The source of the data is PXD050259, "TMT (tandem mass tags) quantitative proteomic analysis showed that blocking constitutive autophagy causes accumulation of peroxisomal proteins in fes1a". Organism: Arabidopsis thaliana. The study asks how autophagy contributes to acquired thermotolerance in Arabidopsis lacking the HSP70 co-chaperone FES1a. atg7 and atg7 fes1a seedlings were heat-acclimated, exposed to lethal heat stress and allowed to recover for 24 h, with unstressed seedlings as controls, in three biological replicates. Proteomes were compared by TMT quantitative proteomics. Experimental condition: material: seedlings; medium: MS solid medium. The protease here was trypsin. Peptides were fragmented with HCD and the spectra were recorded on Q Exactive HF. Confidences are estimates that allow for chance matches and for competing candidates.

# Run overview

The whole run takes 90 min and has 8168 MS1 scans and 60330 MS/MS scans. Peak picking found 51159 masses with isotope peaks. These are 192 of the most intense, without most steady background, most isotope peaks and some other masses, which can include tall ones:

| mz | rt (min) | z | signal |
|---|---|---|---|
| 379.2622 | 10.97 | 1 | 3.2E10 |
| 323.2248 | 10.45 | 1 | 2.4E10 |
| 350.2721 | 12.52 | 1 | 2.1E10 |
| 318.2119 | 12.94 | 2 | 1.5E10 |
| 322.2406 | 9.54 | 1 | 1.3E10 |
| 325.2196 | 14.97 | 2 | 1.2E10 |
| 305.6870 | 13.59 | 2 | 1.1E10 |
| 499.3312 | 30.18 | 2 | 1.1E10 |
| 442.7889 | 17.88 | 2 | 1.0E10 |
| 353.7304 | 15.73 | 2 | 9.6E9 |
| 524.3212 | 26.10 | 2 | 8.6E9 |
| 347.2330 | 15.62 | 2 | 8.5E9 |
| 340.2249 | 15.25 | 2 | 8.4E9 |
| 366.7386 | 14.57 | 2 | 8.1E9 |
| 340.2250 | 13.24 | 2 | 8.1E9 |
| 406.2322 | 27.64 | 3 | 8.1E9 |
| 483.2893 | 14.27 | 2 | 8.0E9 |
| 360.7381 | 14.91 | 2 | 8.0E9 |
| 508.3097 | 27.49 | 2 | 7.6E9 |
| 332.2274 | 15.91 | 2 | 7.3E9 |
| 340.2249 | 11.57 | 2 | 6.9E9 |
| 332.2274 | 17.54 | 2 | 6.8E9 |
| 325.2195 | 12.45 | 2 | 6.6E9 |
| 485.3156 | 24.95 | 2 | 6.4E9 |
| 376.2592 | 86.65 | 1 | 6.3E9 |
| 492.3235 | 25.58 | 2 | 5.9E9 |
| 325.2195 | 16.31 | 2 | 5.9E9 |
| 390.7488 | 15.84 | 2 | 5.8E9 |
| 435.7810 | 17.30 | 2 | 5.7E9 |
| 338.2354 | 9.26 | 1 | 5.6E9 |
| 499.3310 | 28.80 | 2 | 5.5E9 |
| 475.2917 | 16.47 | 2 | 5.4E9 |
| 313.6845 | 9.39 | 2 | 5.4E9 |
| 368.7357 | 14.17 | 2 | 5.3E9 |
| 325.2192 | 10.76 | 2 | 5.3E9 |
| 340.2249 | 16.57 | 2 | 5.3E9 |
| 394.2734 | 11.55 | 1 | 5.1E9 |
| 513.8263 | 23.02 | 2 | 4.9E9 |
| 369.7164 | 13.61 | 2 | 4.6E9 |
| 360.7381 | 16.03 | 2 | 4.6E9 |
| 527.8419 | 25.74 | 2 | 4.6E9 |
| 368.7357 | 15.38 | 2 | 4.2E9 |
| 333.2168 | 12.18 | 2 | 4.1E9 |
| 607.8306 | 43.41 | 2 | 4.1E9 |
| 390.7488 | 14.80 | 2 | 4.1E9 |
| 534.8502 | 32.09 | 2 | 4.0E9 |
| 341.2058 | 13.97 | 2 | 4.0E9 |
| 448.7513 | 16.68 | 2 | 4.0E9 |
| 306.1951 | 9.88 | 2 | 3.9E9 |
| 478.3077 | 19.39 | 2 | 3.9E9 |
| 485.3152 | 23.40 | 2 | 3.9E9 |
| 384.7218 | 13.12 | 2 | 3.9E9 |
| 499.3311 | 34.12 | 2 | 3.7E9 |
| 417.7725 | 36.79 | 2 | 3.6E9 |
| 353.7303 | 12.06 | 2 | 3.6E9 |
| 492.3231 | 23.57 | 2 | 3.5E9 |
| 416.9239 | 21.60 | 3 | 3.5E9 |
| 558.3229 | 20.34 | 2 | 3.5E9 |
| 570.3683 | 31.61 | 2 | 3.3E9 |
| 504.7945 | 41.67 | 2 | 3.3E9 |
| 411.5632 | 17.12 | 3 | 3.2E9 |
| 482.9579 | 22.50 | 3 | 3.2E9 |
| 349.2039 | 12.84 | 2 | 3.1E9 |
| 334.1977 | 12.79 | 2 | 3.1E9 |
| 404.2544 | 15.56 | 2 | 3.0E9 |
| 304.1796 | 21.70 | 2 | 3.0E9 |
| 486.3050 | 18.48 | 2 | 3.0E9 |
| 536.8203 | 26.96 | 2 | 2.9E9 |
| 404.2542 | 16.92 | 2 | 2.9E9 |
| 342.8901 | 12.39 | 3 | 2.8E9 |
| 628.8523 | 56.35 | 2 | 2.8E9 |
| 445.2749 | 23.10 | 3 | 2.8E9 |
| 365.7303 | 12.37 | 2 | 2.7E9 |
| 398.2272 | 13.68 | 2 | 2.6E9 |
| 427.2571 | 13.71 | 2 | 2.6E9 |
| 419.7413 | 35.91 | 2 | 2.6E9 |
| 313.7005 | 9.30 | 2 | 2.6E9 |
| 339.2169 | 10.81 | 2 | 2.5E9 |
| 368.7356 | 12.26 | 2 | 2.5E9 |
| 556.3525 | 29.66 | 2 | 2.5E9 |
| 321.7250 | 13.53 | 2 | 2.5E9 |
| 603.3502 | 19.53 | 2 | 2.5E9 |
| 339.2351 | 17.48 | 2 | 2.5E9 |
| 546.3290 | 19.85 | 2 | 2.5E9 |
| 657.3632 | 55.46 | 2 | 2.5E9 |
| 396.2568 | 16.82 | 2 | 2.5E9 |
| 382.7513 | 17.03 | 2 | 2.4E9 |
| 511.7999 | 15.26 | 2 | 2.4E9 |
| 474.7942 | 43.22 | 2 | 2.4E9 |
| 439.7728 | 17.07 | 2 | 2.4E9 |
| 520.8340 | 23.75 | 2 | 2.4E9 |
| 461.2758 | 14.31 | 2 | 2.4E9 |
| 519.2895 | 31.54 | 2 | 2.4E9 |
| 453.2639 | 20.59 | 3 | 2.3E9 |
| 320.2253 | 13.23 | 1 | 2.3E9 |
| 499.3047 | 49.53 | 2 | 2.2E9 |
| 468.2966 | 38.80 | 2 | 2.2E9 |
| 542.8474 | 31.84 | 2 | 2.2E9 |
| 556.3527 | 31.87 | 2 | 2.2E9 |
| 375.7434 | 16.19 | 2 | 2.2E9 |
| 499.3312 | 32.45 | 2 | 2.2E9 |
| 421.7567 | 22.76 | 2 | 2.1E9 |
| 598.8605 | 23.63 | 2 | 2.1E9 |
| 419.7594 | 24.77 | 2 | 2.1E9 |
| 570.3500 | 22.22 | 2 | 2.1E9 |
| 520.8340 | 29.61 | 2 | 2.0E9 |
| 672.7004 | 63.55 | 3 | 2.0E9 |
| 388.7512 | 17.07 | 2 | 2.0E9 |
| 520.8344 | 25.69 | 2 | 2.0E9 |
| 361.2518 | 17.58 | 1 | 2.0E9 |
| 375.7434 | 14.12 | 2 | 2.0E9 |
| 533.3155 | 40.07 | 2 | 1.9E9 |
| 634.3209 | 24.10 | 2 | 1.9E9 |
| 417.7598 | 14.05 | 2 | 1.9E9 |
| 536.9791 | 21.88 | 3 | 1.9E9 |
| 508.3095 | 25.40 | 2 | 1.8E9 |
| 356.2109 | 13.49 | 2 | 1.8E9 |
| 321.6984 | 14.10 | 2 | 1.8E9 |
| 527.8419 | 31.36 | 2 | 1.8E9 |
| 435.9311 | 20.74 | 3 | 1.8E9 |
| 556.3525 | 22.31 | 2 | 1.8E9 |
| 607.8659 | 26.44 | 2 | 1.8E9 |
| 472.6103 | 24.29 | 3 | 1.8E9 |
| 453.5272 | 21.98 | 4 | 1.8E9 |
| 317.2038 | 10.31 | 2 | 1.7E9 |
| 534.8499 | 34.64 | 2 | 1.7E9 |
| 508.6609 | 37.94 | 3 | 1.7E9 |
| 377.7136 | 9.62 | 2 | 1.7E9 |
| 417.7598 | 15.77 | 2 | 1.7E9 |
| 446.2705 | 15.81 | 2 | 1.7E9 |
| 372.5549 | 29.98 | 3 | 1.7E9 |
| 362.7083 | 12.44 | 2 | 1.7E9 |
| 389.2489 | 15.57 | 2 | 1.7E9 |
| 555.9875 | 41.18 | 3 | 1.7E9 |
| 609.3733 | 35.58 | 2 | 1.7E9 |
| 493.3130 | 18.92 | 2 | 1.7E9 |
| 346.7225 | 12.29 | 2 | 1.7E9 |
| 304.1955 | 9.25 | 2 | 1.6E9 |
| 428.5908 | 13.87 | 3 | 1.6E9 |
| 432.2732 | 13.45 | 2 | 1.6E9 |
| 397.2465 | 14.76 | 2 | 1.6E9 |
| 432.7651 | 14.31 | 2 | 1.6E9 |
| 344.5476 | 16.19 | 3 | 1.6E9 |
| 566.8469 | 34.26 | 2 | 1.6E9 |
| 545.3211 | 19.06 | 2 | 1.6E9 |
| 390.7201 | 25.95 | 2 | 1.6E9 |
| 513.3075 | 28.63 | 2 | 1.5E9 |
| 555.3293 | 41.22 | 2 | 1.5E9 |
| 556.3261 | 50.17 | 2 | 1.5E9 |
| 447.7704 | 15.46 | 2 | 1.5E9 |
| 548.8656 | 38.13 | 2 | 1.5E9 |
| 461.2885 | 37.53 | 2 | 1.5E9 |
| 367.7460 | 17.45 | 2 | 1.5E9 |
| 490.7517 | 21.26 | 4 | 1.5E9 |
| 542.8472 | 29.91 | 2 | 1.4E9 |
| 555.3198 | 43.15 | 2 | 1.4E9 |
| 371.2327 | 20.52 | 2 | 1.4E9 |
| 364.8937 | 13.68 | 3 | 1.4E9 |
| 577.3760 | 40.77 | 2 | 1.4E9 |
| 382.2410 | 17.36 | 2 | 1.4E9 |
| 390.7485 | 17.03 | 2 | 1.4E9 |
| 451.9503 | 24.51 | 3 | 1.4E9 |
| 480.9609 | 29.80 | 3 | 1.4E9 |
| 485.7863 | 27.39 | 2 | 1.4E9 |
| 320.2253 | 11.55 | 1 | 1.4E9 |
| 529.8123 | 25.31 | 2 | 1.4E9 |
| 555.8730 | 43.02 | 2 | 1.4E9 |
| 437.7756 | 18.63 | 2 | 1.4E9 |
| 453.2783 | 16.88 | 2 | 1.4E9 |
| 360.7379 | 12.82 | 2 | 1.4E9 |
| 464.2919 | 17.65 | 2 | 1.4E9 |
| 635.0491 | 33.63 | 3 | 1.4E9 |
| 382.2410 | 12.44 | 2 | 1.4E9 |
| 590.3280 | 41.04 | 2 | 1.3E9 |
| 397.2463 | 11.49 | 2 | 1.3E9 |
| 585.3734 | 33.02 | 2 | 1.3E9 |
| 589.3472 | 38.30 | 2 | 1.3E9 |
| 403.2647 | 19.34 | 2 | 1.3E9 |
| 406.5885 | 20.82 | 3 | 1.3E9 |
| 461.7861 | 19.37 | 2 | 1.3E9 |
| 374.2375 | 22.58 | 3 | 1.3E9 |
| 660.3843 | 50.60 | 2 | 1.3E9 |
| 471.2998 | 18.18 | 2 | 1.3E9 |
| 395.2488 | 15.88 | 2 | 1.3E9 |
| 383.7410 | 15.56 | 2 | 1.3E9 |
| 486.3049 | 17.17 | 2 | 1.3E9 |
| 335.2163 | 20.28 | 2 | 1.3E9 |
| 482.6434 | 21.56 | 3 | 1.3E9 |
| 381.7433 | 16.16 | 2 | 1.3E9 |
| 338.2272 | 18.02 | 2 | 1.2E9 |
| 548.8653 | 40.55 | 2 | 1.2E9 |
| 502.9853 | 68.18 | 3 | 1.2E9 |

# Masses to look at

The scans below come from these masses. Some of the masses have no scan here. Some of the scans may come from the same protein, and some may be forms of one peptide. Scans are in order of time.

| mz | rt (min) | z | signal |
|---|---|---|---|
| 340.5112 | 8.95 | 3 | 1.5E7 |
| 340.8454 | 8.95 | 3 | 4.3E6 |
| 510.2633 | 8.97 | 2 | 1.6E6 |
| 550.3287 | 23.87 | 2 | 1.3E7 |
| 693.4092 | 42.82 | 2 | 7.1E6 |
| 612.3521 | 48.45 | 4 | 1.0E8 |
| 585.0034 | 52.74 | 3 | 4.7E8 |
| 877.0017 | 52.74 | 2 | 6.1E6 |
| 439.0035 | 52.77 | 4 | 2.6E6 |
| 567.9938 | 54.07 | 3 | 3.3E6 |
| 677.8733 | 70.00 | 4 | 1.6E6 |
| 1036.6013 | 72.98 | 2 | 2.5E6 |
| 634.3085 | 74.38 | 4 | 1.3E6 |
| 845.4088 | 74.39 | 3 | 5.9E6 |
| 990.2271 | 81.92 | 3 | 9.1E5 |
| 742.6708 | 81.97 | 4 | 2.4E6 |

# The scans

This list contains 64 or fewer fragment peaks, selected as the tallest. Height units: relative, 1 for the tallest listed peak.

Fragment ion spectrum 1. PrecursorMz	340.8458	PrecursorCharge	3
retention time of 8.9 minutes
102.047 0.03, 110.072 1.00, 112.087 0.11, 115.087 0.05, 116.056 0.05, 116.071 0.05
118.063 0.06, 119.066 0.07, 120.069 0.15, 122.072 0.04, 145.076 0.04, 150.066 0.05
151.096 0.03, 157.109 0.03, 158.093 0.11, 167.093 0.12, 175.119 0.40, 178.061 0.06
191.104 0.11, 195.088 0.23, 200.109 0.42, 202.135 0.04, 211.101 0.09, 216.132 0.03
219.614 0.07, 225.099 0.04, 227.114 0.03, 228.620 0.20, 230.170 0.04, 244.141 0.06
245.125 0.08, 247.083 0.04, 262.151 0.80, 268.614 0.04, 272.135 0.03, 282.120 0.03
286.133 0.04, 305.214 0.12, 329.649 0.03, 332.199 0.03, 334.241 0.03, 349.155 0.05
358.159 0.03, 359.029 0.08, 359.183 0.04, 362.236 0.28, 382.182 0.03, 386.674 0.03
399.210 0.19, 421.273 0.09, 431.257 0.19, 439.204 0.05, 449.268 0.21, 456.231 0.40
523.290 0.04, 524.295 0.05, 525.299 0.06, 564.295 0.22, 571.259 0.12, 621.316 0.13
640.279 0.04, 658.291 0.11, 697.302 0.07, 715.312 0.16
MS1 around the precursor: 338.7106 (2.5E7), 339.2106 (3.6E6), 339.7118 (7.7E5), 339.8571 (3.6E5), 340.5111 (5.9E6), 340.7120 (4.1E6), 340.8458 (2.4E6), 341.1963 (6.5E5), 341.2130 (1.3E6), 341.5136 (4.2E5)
Peaks accounted for: 110.072 -> immonium H, 112.087 -> immonium R-NH3, 157.109 -> y1-H2O, 158.093 -> y1-NH3, 167.093 -> internal-GH-CO, 175.119 -> y1, 191.104 -> y3-H2O 2+, 195.088 -> internal-GH, 200.109 -> y3 2+, 219.614 -> y4-H2O 2+, 225.099 -> internal-HS, 228.620 -> y4 2+, 244.141 -> y2-H2O, 245.125 -> y2-NH3, 262.151 -> y2, 282.120 -> internal-GHS, 286.133 -> y5 2+, 305.214 -> whole tag, 329.649 -> y6 2+, 334.241 -> a1, 362.236 -> b1, 382.182 -> y3-NH3, 399.210 -> y3, 421.273 -> a2, 431.257 -> b2-H2O, 439.204 -> y4-NH3, 449.268 -> b2, 456.231 -> y4, 564.295 -> b3, 571.259 -> y5, 621.316 -> b4, 640.279 -> y6-H2O, 658.291 -> y6
Rank 1: [TMTpro]-GSDGHSR at M+1 99%
Protein: Fructose-1,6-bisphosphatase 1, chloroplastic (CFBP1, P25851)

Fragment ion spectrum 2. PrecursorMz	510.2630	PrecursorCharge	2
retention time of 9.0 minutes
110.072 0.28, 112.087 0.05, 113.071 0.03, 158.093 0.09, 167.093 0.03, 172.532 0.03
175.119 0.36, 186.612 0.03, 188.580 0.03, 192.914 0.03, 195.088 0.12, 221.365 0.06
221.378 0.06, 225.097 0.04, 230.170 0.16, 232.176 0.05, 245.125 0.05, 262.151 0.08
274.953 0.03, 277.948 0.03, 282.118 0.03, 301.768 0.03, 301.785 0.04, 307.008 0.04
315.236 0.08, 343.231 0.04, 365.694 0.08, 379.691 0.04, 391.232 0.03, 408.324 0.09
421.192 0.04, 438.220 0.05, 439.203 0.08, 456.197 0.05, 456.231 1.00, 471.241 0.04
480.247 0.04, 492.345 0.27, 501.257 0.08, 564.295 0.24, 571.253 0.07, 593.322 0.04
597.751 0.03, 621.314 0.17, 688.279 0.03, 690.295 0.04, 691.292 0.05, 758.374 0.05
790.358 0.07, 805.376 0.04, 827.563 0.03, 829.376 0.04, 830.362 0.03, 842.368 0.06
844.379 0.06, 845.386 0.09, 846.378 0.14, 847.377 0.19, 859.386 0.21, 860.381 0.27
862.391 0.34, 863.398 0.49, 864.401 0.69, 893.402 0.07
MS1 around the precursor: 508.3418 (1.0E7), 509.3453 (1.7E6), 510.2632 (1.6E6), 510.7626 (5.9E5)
Peaks accounted for: 110.072 -> immonium H, 112.087 -> immonium R-NH3, 158.093 -> y1-NH3, 175.119 -> y1, 245.125 -> y2-NH3, 262.151 -> y2, 282.118 -> internal-GHS, 379.691 -> b5 2+, 438.220 -> y4-H2O, 439.203 -> y4-NH3, 456.231 -> y4, 501.257 -> precursor-H2O 2+, 564.295 -> b3, 571.253 -> y5, 593.322 -> a4, 621.314 -> b4, 758.374 -> b5
Rank 1: [TMTpro]-GSDGHSR 90%
Protein: Fructose-1,6-bisphosphatase 1, chloroplastic (CFBP1, P25851)

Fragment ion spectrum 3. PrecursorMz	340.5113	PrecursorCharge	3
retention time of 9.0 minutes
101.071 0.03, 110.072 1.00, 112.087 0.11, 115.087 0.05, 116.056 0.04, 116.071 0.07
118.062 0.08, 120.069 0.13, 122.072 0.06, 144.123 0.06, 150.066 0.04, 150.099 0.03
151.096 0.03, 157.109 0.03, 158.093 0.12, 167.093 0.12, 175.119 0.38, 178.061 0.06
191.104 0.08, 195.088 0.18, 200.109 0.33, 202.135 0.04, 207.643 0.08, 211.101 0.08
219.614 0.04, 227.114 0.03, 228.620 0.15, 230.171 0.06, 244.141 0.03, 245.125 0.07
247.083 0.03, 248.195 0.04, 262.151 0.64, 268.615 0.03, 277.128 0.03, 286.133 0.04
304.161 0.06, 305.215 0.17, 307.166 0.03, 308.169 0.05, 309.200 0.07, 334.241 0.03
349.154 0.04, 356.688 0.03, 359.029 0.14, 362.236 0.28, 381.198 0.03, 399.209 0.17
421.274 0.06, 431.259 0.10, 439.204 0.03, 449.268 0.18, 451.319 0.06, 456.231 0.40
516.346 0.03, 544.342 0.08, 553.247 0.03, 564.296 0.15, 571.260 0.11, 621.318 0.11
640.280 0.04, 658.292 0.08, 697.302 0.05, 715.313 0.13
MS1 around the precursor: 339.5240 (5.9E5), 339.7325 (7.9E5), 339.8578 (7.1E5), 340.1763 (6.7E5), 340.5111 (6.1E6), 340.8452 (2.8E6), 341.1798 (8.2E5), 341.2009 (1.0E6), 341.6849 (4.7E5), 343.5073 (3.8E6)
Same neutral mass as scan 2, at another charge and at about the same time. Recurring here: that scan's b3, b4, y1, y2, y4 and y5.
Peaks accounted for: 110.072 -> immonium H, 112.087 -> immonium R-NH3, 157.109 -> y1-H2O, 158.093 -> y1-NH3, 167.093 -> internal-GH-CO, 175.119 -> y1, 191.104 -> y3-H2O 2+, 195.088 -> internal-GH, 200.109 -> y3 2+, 219.614 -> y4-H2O 2+, 228.620 -> y4 2+, 244.141 -> y2-H2O, 245.125 -> y2-NH3, 262.151 -> y2, 277.128 -> y5-H2O 2+, 286.133 -> y5 2+, 305.215 -> whole tag, 334.241 -> a1, 362.236 -> b1, 381.198 -> y3-H2O, 399.209 -> y3, 421.274 -> a2, 431.259 -> b2-H2O, 439.204 -> y4-NH3, 449.268 -> b2, 456.231 -> y4, 553.247 -> y5-H2O, 564.296 -> b3, 571.260 -> y5, 621.318 -> b4, 640.280 -> y6-H2O, 658.292 -> y6
Rank 1: [TMTpro]-GSDGHSR 99%
Protein: Fructose-1,6-bisphosphatase 1, chloroplastic (CFBP1, P25851)

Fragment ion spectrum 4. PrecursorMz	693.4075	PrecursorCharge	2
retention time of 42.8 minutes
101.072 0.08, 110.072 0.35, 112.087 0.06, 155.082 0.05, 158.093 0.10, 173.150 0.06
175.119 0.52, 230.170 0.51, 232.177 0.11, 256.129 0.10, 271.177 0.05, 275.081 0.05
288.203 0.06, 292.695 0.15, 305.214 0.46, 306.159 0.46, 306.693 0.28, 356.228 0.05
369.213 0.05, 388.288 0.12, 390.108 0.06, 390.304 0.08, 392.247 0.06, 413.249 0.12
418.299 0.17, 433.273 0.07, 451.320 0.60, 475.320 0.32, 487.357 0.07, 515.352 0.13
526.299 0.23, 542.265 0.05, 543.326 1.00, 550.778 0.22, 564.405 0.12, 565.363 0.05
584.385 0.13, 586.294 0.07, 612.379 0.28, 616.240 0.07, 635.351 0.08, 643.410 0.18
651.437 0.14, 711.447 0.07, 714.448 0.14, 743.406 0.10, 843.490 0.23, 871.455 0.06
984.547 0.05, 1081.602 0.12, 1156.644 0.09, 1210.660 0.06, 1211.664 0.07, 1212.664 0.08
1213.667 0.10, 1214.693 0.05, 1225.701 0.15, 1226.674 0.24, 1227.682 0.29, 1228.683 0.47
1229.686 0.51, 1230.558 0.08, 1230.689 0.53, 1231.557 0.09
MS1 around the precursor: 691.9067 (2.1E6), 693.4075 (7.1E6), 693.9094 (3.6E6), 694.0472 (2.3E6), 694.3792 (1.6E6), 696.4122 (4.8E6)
Peaks accounted for: 101.072 -> immonium Q, 112.087 -> immonium R-NH3, 158.093 -> y1-NH3, 175.119 -> y1, 256.129 -> internal-PGT, 271.177 -> y2-NH3, 288.203 -> y2, 305.214 -> whole tag, 369.213 -> internal-PGTI, 487.357 -> a2, 515.352 -> b2, 526.299 -> y5-NH3, 543.326 -> y5, 643.410 -> b3, 714.448 -> b4, 743.406 -> y7, 843.490 -> b5, 984.547 -> y9
Rank 1: [TMTpro]-PLQAEPGTIR 99%
Protein: Nucleoside diphosphate kinase II, chloroplastic (NDPK2, O64903)

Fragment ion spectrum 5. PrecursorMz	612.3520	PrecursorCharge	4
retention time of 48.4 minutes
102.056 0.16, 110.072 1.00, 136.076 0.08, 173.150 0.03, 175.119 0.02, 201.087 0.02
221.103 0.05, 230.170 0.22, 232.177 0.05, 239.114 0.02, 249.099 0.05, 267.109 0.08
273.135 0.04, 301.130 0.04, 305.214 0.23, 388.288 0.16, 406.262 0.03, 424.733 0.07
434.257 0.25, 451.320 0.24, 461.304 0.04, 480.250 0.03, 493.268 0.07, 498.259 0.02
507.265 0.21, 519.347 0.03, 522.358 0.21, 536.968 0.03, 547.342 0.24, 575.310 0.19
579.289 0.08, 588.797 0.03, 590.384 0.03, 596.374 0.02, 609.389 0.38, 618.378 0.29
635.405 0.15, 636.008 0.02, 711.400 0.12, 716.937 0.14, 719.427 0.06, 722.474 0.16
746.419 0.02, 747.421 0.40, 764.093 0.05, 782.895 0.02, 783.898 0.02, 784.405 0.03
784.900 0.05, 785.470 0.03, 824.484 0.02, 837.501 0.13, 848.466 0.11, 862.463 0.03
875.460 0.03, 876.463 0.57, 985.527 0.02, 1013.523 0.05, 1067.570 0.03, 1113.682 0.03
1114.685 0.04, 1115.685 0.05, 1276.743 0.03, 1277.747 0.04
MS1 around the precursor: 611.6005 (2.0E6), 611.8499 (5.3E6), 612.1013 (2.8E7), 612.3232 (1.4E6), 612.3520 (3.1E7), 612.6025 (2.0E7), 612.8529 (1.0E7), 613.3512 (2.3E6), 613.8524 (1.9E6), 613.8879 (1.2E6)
Peaks accounted for: 102.056 -> immonium E, 110.072 -> immonium H, 136.076 -> immonium Y, 201.087 -> internal-AE, 239.114 -> internal-EH-CO, 249.099 -> internal-EH-H2O, 267.109 -> internal-EH, 273.135 -> internal-HY-CO, 301.130 -> internal-HY, 305.214 -> whole tag, 406.262 -> a1, 434.257 -> b1, 451.320 -> y1, 498.259 -> b6-H2O 2+, 507.265 -> b6 2+, 519.347 -> a2, 522.358 -> y2, 536.968 -> b8 3+, 547.342 -> b2, 575.310 -> b9 3+, 588.797 -> b7 2+, 590.384 -> a3, 596.374 -> internal-YK[TMTpro], 609.389 -> y3, 618.378 -> b3, 635.405 -> y6 2+, 711.400 -> internal-YK[TMTpro]D, 716.937 -> y7 2+, 719.427 -> a4, 722.474 -> y4, 747.421 -> b4, 785.470 -> y8 2+, 824.484 -> internal-YK[TMTpro]DL, 837.501 -> y5, 848.466 -> a5, 862.463 -> b9 2+, 876.463 -> b5, 985.527 -> a6, 1013.523 -> b6
Rank 1: [TMTpro]-ELAEEHYK[TMTpro]DLSAK[TMTpro] at M+1 99%
Protein: Nucleoside diphosphate kinase II, chloroplastic (NDPK2, O64903)

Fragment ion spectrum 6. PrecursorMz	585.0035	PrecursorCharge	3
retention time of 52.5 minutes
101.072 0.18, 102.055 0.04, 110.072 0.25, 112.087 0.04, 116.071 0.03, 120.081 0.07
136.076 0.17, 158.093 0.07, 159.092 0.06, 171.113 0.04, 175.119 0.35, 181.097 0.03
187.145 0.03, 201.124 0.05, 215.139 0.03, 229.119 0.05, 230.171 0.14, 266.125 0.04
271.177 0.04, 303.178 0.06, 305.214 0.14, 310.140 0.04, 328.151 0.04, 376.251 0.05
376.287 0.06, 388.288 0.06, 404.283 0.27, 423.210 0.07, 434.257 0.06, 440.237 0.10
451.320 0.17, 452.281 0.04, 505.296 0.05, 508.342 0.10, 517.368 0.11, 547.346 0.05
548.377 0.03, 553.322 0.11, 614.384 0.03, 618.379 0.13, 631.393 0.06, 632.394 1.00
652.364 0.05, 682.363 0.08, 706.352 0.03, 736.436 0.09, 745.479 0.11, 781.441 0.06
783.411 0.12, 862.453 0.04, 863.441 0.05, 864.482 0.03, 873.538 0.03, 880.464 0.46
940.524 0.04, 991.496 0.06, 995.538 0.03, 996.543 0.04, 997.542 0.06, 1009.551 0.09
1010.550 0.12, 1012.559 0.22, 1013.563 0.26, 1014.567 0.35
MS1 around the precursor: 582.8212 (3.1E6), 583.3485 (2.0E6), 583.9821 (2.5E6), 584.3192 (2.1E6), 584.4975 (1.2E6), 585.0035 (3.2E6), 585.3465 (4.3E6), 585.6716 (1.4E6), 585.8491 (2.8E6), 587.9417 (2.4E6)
Peaks accounted for: 101.072 -> immonium Q, 102.055 -> immonium E, 110.072 -> immonium H, 112.087 -> immonium R-NH3, 158.093 -> y1-NH3, 175.119 -> y1, 201.124 -> internal-LD-CO, 229.119 -> internal-LD, 266.125 -> internal-HQ, 303.178 -> y2, 305.214 -> whole tag, 310.140 -> internal-PTE-H2O, 328.151 -> internal-PTE, 376.287 -> a1, 404.283 -> b1, 423.210 -> y3-NH3, 440.237 -> y3, 517.368 -> b2, 553.322 -> y4, 614.384 -> b3-H2O, 632.394 -> b3, 682.363 -> y5, 706.352 -> internal-PTEIHQ, 745.479 -> b4, 783.411 -> y6, 862.453 -> y7-H2O, 863.441 -> y7-NH3, 873.538 -> b5, 880.464 -> y7, 991.496 -> y8-NH3
Rank 1: [TMTpro]-VLDIQPTEIHQR 99%
Protein: Fructose-1,6-bisphosphatase 1, chloroplastic (CFBP1, P25851)

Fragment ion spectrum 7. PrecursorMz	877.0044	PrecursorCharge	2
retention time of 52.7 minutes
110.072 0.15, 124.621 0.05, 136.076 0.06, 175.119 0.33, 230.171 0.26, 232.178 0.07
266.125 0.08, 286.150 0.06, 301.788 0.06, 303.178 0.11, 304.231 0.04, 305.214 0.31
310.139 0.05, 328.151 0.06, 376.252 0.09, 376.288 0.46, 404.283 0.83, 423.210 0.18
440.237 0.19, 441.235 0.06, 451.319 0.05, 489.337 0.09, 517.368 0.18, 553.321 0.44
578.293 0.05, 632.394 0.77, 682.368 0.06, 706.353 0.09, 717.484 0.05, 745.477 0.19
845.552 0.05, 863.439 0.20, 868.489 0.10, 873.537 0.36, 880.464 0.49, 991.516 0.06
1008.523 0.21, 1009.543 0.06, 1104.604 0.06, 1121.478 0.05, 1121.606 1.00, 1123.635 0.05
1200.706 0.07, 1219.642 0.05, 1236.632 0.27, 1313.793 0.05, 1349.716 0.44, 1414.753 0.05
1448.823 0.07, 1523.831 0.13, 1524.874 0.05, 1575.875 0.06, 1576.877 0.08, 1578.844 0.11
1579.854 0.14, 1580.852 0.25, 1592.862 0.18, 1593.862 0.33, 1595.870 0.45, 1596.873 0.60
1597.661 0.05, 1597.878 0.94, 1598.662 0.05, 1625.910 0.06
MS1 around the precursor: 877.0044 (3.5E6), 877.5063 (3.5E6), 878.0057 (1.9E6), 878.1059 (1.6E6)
The same neutral mass as scan 6, in a different charge state and at about the same time. The peaks in common include that scan's b4, b5, y1, y2, y3, y4, y5 and y7.
Peaks accounted for: 110.072 -> immonium H, 175.119 -> y1, 266.125 -> internal-HQ, 286.150 -> y2-NH3, 303.178 -> y2, 305.214 -> whole tag, 310.139 -> internal-PTE-H2O, 328.151 -> internal-PTE, 376.288 -> a1, 404.283 -> b1, 423.210 -> y3-NH3, 440.237 -> y3, 441.235 -> internal-PTEI, 517.368 -> b2, 553.321 -> y4, 578.293 -> internal-PTEIH, 632.394 -> b3, 682.368 -> y5, 706.353 -> internal-PTEIHQ, 717.484 -> a4, 745.477 -> b4, 863.439 -> y7-NH3, 868.489 -> precursor-NH3 2+, 873.537 -> b5, 880.464 -> y7, 1008.523 -> y8, 1121.606 -> y9, 1236.632 -> y10, 1349.716 -> y11
Rank 1: [TMTpro]-VLDIQPTEIHQR 99%
Protein: Fructose-1,6-bisphosphatase 1, chloroplastic (CFBP1, P25851)

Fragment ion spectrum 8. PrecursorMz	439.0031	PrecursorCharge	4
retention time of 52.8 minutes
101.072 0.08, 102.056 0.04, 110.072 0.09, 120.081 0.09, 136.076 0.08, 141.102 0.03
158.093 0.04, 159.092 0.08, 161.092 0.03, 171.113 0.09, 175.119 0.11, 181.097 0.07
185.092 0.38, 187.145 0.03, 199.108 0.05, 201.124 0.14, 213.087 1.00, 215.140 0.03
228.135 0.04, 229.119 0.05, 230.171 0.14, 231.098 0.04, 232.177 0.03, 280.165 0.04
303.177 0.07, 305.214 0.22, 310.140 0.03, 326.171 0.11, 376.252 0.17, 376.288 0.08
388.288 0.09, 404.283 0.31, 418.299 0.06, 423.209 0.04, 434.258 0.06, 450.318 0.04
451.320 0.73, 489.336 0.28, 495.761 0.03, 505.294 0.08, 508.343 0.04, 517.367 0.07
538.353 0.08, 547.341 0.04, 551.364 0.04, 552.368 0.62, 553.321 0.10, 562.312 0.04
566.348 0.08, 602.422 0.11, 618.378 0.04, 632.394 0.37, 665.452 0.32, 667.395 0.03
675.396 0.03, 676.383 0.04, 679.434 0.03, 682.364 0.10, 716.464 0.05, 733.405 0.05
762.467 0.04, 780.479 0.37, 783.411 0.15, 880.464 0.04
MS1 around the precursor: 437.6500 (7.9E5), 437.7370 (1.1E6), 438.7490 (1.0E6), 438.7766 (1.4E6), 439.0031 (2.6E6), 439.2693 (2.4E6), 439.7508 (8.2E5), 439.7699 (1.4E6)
Same neutral mass as scan 6, in a different charge state and at about the same time. Shared peaks include that scan's b2, b3, y1, y2, y4, y5, y6 and y7.
Peaks accounted for: 101.072 -> immonium Q, 102.056 -> immonium E, 110.072 -> immonium H, 158.093 -> y1-NH3, 175.119 -> y1, 303.177 -> y2, 305.214 -> whole tag, 376.288 -> a1, 404.283 -> b1, 423.209 -> y3-NH3, 495.761 -> y8-H2O 2+, 517.367 -> b2, 553.321 -> y4, 632.394 -> b3, 682.364 -> y5, 783.411 -> y6, 880.464 -> y7
Rank 1: [TMTpro]-VLDIQPTEIHQR 99%
Protein: Fructose-1,6-bisphosphatase 1, chloroplastic (CFBP1, P25851)

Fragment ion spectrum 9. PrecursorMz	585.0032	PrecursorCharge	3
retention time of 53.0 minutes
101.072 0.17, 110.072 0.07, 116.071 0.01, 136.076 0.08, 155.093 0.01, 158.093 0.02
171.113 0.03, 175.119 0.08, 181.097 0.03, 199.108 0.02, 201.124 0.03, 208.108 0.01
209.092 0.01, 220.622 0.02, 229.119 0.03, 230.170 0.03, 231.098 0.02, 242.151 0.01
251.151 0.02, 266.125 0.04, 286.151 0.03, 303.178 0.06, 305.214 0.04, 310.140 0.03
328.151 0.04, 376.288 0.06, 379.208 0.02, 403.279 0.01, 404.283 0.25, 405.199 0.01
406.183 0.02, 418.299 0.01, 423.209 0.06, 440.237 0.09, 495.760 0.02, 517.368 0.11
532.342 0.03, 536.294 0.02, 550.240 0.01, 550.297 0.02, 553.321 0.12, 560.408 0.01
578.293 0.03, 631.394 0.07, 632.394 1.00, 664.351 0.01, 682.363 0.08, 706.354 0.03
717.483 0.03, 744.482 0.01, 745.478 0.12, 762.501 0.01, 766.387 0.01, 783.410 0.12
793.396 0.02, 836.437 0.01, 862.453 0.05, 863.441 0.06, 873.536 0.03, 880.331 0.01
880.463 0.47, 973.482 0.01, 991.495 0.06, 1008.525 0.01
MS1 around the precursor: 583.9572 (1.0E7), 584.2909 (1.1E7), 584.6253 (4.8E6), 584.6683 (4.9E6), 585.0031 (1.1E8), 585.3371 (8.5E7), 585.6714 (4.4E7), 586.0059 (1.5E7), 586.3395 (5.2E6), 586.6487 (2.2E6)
The same precursor as scan 6. Recurring here: that scan's b5, y1, y2, y3, y4, y5, y6 and y7.
Peaks accounted for: 101.072 -> immonium Q, 110.072 -> immonium H, 158.093 -> y1-NH3, 171.113 -> internal-PT-CO, 175.119 -> y1, 181.097 -> internal-PT-H2O, 199.108 -> internal-PT, 201.124 -> internal-LD-CO, 220.622 -> y3 2+, 229.119 -> internal-LD, 231.098 -> internal-TE, 242.151 -> internal-IQ, 251.151 -> internal-IH, 266.125 -> internal-HQ, 286.151 -> y2-NH3, 303.178 -> y2, 305.214 -> whole tag, 310.140 -> internal-PTE-H2O, 328.151 -> internal-PTE, 376.288 -> a1, 379.208 -> internal-IHQ, 404.283 -> b1, 423.209 -> y3-NH3, 440.237 -> y3, 495.760 -> y8-H2O 2+, 517.368 -> b2, 536.294 -> y4-NH3, 553.321 -> y4, 578.293 -> internal-PTEIH, 632.394 -> b3, 664.351 -> y5-H2O, 682.363 -> y5, 706.354 -> internal-PTEIHQ, 717.483 -> a4, 745.478 -> b4, 766.387 -> y6-NH3, 783.410 -> y6, 862.453 -> y7-H2O, 863.441 -> y7-NH3, 873.536 -> b5, 880.463 -> y7, 991.495 -> y8-NH3, 1008.525 -> y8
Rank 1: [TMTpro]-VLDIQPTEIHQR 99%
Protein: Fructose-1,6-bisphosphatase 1, chloroplastic (CFBP1, P25851)

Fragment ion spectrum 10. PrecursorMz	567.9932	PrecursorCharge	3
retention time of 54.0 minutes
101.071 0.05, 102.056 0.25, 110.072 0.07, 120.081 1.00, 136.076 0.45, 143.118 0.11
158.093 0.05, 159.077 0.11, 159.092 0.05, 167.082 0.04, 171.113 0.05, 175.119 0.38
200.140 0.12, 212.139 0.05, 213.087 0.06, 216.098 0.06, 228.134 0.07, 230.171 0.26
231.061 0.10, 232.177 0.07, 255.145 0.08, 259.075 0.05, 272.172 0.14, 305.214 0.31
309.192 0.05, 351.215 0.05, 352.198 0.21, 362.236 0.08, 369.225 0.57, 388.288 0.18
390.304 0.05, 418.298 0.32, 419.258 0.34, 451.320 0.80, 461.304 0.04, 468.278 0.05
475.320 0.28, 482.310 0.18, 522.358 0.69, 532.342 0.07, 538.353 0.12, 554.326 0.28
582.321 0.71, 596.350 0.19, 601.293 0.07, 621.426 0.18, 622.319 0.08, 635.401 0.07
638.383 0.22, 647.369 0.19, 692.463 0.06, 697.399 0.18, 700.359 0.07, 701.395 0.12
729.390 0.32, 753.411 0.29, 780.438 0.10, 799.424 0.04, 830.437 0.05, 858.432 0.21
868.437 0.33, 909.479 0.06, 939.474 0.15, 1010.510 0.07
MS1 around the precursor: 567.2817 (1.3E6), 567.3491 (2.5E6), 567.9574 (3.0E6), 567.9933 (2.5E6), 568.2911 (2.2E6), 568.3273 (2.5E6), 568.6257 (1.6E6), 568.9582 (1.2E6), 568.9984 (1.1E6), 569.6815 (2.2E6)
Peaks accounted for: 136.076 -> immonium Y, 305.214 -> whole tag, 390.304 -> a1, 418.298 -> b1, 451.320 -> y1, 475.320 -> b2, 522.358 -> y2, 621.426 -> y3, 638.383 -> b3, 692.463 -> y4, 753.411 -> b4, 868.437 -> b5, 939.474 -> b6, 1010.510 -> b7
Rank 1: [TMTpro]-IGYDN[Deamidated]AAAVAK[TMTpro] 99%
Protein: Fumarate hydratase 1, mitochondrial (FUM1, P93033) (or a close relative)

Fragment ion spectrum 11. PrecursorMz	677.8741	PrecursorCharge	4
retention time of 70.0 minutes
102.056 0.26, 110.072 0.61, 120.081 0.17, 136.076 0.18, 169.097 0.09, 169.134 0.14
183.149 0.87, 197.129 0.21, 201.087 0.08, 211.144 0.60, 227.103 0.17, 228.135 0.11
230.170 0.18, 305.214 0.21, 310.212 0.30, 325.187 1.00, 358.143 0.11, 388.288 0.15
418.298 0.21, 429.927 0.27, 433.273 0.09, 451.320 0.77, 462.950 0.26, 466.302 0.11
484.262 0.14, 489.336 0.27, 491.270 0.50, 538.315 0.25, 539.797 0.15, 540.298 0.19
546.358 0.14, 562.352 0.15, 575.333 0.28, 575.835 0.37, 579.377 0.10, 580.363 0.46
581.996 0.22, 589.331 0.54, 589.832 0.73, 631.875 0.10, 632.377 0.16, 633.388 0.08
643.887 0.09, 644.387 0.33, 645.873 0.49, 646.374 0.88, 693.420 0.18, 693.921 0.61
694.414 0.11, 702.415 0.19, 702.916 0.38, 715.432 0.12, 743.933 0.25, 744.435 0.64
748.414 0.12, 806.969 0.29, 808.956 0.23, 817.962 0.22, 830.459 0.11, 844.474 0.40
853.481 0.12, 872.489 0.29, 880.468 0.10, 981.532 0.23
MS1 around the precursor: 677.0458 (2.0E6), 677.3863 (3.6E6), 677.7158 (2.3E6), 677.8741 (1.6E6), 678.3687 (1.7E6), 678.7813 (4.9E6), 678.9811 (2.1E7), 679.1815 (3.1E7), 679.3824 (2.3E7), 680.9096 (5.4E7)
Peaks accounted for: 102.056 -> immonium E, 305.214 -> whole tag, 433.273 -> b2, 451.320 -> y1, 546.358 -> b3, 562.352 -> y2-NH3, 579.377 -> y2, 633.388 -> b4, 748.414 -> b5, 844.474 -> b6-NH3, 880.468 -> y5
Rank 1: [TMTpro]-AGISN[Deamidated]LTGVQGAVNIQGEDQK[TMTpro] 85%; or something unlisted 15%
Protein: Fructose-1,6-bisphosphatase 1, chloroplastic (CFBP1, P25851)

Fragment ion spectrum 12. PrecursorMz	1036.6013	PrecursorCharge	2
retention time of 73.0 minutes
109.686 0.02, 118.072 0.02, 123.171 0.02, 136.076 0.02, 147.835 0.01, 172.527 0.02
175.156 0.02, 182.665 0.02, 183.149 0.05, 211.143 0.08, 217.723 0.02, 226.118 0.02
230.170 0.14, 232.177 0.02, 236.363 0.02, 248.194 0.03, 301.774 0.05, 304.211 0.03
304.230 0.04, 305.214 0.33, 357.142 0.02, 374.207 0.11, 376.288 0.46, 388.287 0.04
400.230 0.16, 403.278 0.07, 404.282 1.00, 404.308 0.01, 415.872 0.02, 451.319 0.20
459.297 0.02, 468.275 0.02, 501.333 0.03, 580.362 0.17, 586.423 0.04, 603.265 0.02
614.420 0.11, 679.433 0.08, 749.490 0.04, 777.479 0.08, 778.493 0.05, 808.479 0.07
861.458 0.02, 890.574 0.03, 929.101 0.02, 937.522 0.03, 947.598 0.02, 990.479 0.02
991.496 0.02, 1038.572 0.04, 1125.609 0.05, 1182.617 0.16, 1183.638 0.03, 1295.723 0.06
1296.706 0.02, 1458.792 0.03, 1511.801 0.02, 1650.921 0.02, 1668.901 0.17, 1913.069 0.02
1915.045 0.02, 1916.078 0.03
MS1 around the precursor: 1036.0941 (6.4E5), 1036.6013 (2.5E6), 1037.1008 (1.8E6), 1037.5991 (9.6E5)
Peaks accounted for: 136.076 -> immonium Y, 183.149 -> internal-PL-CO, 211.143 -> internal-PL, 305.214 -> whole tag, 374.207 -> internal-PLY, 376.288 -> a1, 404.282 -> b1, 451.319 -> y1, 501.333 -> b2, 580.362 -> y2, 586.423 -> a3, 614.420 -> b3, 679.433 -> y3, 749.490 -> a4, 777.479 -> b4, 808.479 -> y4, 890.574 -> b5, 937.522 -> y5, 947.598 -> b6, 1038.572 -> y6, 1125.609 -> y7, 1182.617 -> y8, 1295.723 -> y9, 1458.792 -> y10, 1650.921 -> y12-H2O, 1668.901 -> y12
Rank 1: [TMTpro]-VPLYIGSTEEVEK[TMTpro] 90%
Protein: Fructose-1,6-bisphosphatase 1, chloroplastic (CFBP1, P25851)

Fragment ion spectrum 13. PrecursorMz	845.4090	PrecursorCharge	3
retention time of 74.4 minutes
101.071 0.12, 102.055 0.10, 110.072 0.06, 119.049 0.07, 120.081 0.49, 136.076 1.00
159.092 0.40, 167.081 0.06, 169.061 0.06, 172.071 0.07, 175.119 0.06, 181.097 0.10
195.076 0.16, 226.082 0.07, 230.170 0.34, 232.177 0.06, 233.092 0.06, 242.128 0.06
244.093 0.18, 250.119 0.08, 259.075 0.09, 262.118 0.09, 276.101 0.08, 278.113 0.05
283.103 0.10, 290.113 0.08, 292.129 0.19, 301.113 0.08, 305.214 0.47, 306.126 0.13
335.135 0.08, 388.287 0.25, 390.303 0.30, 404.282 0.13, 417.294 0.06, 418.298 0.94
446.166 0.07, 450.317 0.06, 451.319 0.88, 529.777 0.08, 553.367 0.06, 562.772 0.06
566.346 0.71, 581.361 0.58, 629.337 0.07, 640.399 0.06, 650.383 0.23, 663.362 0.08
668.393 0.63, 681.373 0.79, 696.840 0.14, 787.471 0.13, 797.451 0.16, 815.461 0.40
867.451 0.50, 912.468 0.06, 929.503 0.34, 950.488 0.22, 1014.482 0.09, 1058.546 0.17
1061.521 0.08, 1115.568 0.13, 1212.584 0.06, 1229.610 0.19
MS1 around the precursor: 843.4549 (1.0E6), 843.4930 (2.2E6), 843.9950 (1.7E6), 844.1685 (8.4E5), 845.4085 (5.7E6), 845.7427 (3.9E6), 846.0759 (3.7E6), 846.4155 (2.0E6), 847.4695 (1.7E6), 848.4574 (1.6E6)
Peaks accounted for: 101.071 -> immonium Q, 102.055 -> immonium E, 120.081 -> immonium F, 136.076 -> immonium Y, 159.092 -> immonium W, 172.071 -> internal-GN, 226.082 -> internal-NE-H2O, 244.093 -> internal-NE, 250.119 -> internal-NY-CO, 262.118 -> internal-FN, 276.101 -> internal-QM[Oxidation], 278.113 -> internal-NY, 283.103 -> internal-NEG-H2O, 292.129 -> internal-YQ, 301.113 -> internal-NEG, 305.214 -> whole tag, 335.135 -> internal-GNY, 390.303 -> a1, 418.298 -> b1, 451.319 -> y1, 553.367 -> a2, 562.772 -> y6-H2O 2+, 566.346 -> y2, 581.361 -> b2, 640.399 -> a3, 650.383 -> b3-H2O, 663.362 -> y3-H2O, 668.393 -> b3, 681.373 -> y3, 787.471 -> a4, 797.451 -> b4-H2O, 815.461 -> b4, 867.451 -> y4, 929.503 -> b5, 950.488 -> y5-CH4SO, 1014.482 -> y5, 1058.546 -> b6, 1115.568 -> b7, 1212.584 -> b8-NH3, 1229.610 -> b8
Rank 1: [TMTpro]-IYSFNEGNYQM[Oxidation]WDDK[TMTpro] 99%
Protein: Fructose-1,6-bisphosphatase 1, chloroplastic (CFBP1, P25851)

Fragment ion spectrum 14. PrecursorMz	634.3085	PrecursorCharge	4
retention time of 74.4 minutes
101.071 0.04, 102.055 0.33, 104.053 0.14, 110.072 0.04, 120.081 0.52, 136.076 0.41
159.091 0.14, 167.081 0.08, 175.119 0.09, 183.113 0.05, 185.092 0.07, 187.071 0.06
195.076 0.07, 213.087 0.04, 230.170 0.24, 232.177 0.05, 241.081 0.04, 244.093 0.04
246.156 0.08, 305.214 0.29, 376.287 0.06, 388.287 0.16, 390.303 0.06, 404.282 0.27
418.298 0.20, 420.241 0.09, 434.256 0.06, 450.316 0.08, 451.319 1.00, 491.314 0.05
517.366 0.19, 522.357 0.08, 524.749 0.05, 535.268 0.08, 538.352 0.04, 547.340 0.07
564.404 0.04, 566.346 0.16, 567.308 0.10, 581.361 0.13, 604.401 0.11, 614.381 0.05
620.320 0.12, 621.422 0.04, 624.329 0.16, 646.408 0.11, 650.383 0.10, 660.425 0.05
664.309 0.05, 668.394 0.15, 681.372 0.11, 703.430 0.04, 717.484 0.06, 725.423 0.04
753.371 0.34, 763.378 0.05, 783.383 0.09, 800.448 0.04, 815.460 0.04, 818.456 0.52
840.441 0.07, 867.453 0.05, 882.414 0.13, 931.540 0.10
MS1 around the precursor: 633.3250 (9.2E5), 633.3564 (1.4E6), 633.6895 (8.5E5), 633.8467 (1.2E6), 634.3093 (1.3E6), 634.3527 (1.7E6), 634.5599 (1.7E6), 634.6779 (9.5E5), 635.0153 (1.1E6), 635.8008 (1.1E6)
The same neutral mass as scan 13, in a different charge state and at about the same time. The peaks in common include that scan's b1, b2, b3, b4, y1, y2, y3 and y4.
Peaks accounted for: 101.071 -> immonium Q, 102.055 -> immonium E, 104.053 -> immonium M, 120.081 -> immonium F, 136.076 -> immonium Y, 159.091 -> immonium W, 305.214 -> whole tag, 390.303 -> a1, 418.298 -> b1, 451.319 -> y1, 566.346 -> y2, 581.361 -> b2, 650.383 -> b3-H2O, 668.394 -> b3, 681.372 -> y3, 815.460 -> b4, 867.453 -> y4
Rank 1: [TMTpro]-IYSFNEGNYQM[Oxidation]WDDK[TMTpro] 99%
Protein: Fructose-1,6-bisphosphatase 1, chloroplastic (CFBP1, P25851)

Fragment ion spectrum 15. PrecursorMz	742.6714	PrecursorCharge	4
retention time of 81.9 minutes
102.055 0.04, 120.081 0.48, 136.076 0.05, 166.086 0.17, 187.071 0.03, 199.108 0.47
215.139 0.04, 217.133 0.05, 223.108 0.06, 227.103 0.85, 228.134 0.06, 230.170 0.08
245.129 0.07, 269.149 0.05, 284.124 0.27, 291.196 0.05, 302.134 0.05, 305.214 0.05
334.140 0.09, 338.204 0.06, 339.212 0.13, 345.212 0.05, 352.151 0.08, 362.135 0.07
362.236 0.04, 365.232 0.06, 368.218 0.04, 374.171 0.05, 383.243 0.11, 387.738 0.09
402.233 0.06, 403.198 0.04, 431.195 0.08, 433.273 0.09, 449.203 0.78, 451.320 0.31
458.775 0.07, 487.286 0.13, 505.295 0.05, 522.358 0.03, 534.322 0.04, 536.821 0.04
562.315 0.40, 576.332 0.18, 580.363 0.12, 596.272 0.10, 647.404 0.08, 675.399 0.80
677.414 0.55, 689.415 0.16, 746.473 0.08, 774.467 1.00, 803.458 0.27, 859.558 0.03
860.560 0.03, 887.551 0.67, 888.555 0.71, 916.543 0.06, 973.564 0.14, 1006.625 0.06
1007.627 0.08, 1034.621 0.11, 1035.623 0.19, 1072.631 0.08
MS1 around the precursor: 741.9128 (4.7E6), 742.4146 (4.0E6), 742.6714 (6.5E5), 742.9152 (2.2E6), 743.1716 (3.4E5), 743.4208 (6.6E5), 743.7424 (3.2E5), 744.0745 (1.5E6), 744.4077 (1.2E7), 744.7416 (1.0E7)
Peaks accounted for: 102.055 -> immonium E, 120.081 -> immonium F, 284.124 -> internal-TAE-H2O, 302.134 -> internal-TAE, 305.214 -> whole tag, 339.212 -> y3 2+, 451.320 -> y1, 487.286 -> b2-H2O, 505.295 -> b2, 576.332 -> b3, 580.363 -> y2, 677.414 -> y3, 689.415 -> b4, 803.458 -> b5, 916.543 -> b6, 973.564 -> b7, 1072.631 -> b8
Rank 1: [TMTpro]-EAALNLGVLTAEEFDTLVVPEK[TMTpro] at M+1 90%
Protein: Fumarate hydratase 1, mitochondrial (FUM1, P93033)

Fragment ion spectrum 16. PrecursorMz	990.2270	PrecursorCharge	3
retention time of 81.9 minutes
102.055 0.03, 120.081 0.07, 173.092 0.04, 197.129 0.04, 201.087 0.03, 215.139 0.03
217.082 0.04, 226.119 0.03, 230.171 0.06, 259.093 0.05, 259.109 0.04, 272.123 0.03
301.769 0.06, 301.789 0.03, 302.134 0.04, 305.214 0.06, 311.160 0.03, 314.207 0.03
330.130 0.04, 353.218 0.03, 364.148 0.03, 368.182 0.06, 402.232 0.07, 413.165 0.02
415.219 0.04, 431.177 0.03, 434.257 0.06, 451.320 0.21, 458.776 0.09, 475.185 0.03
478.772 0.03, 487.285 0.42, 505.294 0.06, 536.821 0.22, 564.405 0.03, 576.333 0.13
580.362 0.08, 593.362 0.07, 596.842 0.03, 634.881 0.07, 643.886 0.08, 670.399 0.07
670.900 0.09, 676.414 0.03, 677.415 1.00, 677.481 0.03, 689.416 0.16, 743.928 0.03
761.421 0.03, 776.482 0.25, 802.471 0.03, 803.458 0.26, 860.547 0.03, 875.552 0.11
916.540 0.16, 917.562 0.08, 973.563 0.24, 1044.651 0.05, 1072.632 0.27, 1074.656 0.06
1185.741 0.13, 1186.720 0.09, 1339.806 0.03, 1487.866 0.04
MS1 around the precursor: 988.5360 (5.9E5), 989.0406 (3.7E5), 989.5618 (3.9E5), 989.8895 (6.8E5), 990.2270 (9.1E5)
Peaks accounted for: 102.055 -> immonium E, 120.081 -> immonium F, 173.092 -> internal-TA, 197.129 -> internal-VP, 201.087 -> internal-AE, 215.139 -> internal-LT, 217.082 -> internal-DT, 259.093 -> internal-EE, 302.134 -> internal-TAE, 305.214 -> whole tag, 314.207 -> internal-VLT, 330.130 -> internal-AEE, 364.148 -> internal-FDT, 415.219 -> internal-LTAE, 431.177 -> internal-TAEE, 434.257 -> b1, 451.320 -> y1, 487.285 -> b2-H2O, 505.294 -> b2, 576.333 -> b3, 580.362 -> y2, 677.415 -> y3, 689.416 -> b4, 776.482 -> y4, 803.458 -> b5, 875.552 -> y5, 916.540 -> b6, 973.563 -> b7, 1072.632 -> b8
Rank 1: [TMTpro]-EAALNLGVLTAEEFDTLVVPEK[TMTpro] at M+2 99%
Protein: Fumarate hydratase 1, mitochondrial (FUM1, P93033)

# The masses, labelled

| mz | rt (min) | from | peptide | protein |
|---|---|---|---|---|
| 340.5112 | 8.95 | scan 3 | [TMTpro]-GSDGHSR | CFBP1 |
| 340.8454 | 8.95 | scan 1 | [TMTpro]-GSDGHSR at M+1 | CFBP1 |
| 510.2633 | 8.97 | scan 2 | [TMTpro]-GSDGHSR | CFBP1 |
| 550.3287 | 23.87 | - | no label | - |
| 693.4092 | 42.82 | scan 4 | [TMTpro]-PLQAEPGTIR | NDPK2 |
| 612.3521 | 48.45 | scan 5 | [TMTpro]-ELAEEHYK[TMTpro]DLSAK[TMTpro] at M+1 | NDPK2 |
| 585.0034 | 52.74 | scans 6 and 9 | [TMTpro]-VLDIQPTEIHQR | CFBP1 |
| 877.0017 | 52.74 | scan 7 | [TMTpro]-VLDIQPTEIHQR | CFBP1 |
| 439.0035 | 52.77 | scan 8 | [TMTpro]-VLDIQPTEIHQR | CFBP1 |
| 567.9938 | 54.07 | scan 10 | [TMTpro]-IGYDN[Deamidated]AAAVAK[TMTpro] | FUM1 (or a close relative) |
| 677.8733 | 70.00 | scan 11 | [TMTpro]-AGISN[Deamidated]LTGVQGAVNIQGEDQK[TMTpro] | CFBP1 |
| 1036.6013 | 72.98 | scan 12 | [TMTpro]-VPLYIGSTEEVEK[TMTpro] | CFBP1 |
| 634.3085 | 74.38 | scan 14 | [TMTpro]-IYSFNEGNYQM[Oxidation]WDDK[TMTpro] | CFBP1 |
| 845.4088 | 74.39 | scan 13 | [TMTpro]-IYSFNEGNYQM[Oxidation]WDDK[TMTpro] | CFBP1 |
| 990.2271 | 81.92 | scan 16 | [TMTpro]-EAALNLGVLTAEEFDTLVVPEK[TMTpro] at M+2 | FUM1 |
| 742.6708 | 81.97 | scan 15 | [TMTpro]-EAALNLGVLTAEEFDTLVVPEK[TMTpro] at M+1 | FUM1 |

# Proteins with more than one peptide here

- Scans 1, 2, 3, 6, 7, 8, 9, 11, 12, 13 and 14: 5 peptides of Fructose-1,6-bisphosphatase 1, chloroplastic (CFBP1, P25851). These scans cover residues 121-141, 293-307 and 380-411 of its 417 residues.
- Scans 4 and 5: 2 peptides of Nucleoside diphosphate kinase II, chloroplastic (NDPK2, O64903). These scans cover residues 125-137 and 175-184 of its 231 residues.
- Scans 10, 15 and 16: 2 peptides of Fumarate hydratase 1, mitochondrial (FUM1, P93033). These scans cover residues 444-454 and 465-486 of its 492 residues. 1 of the peptides could also come from a close relative.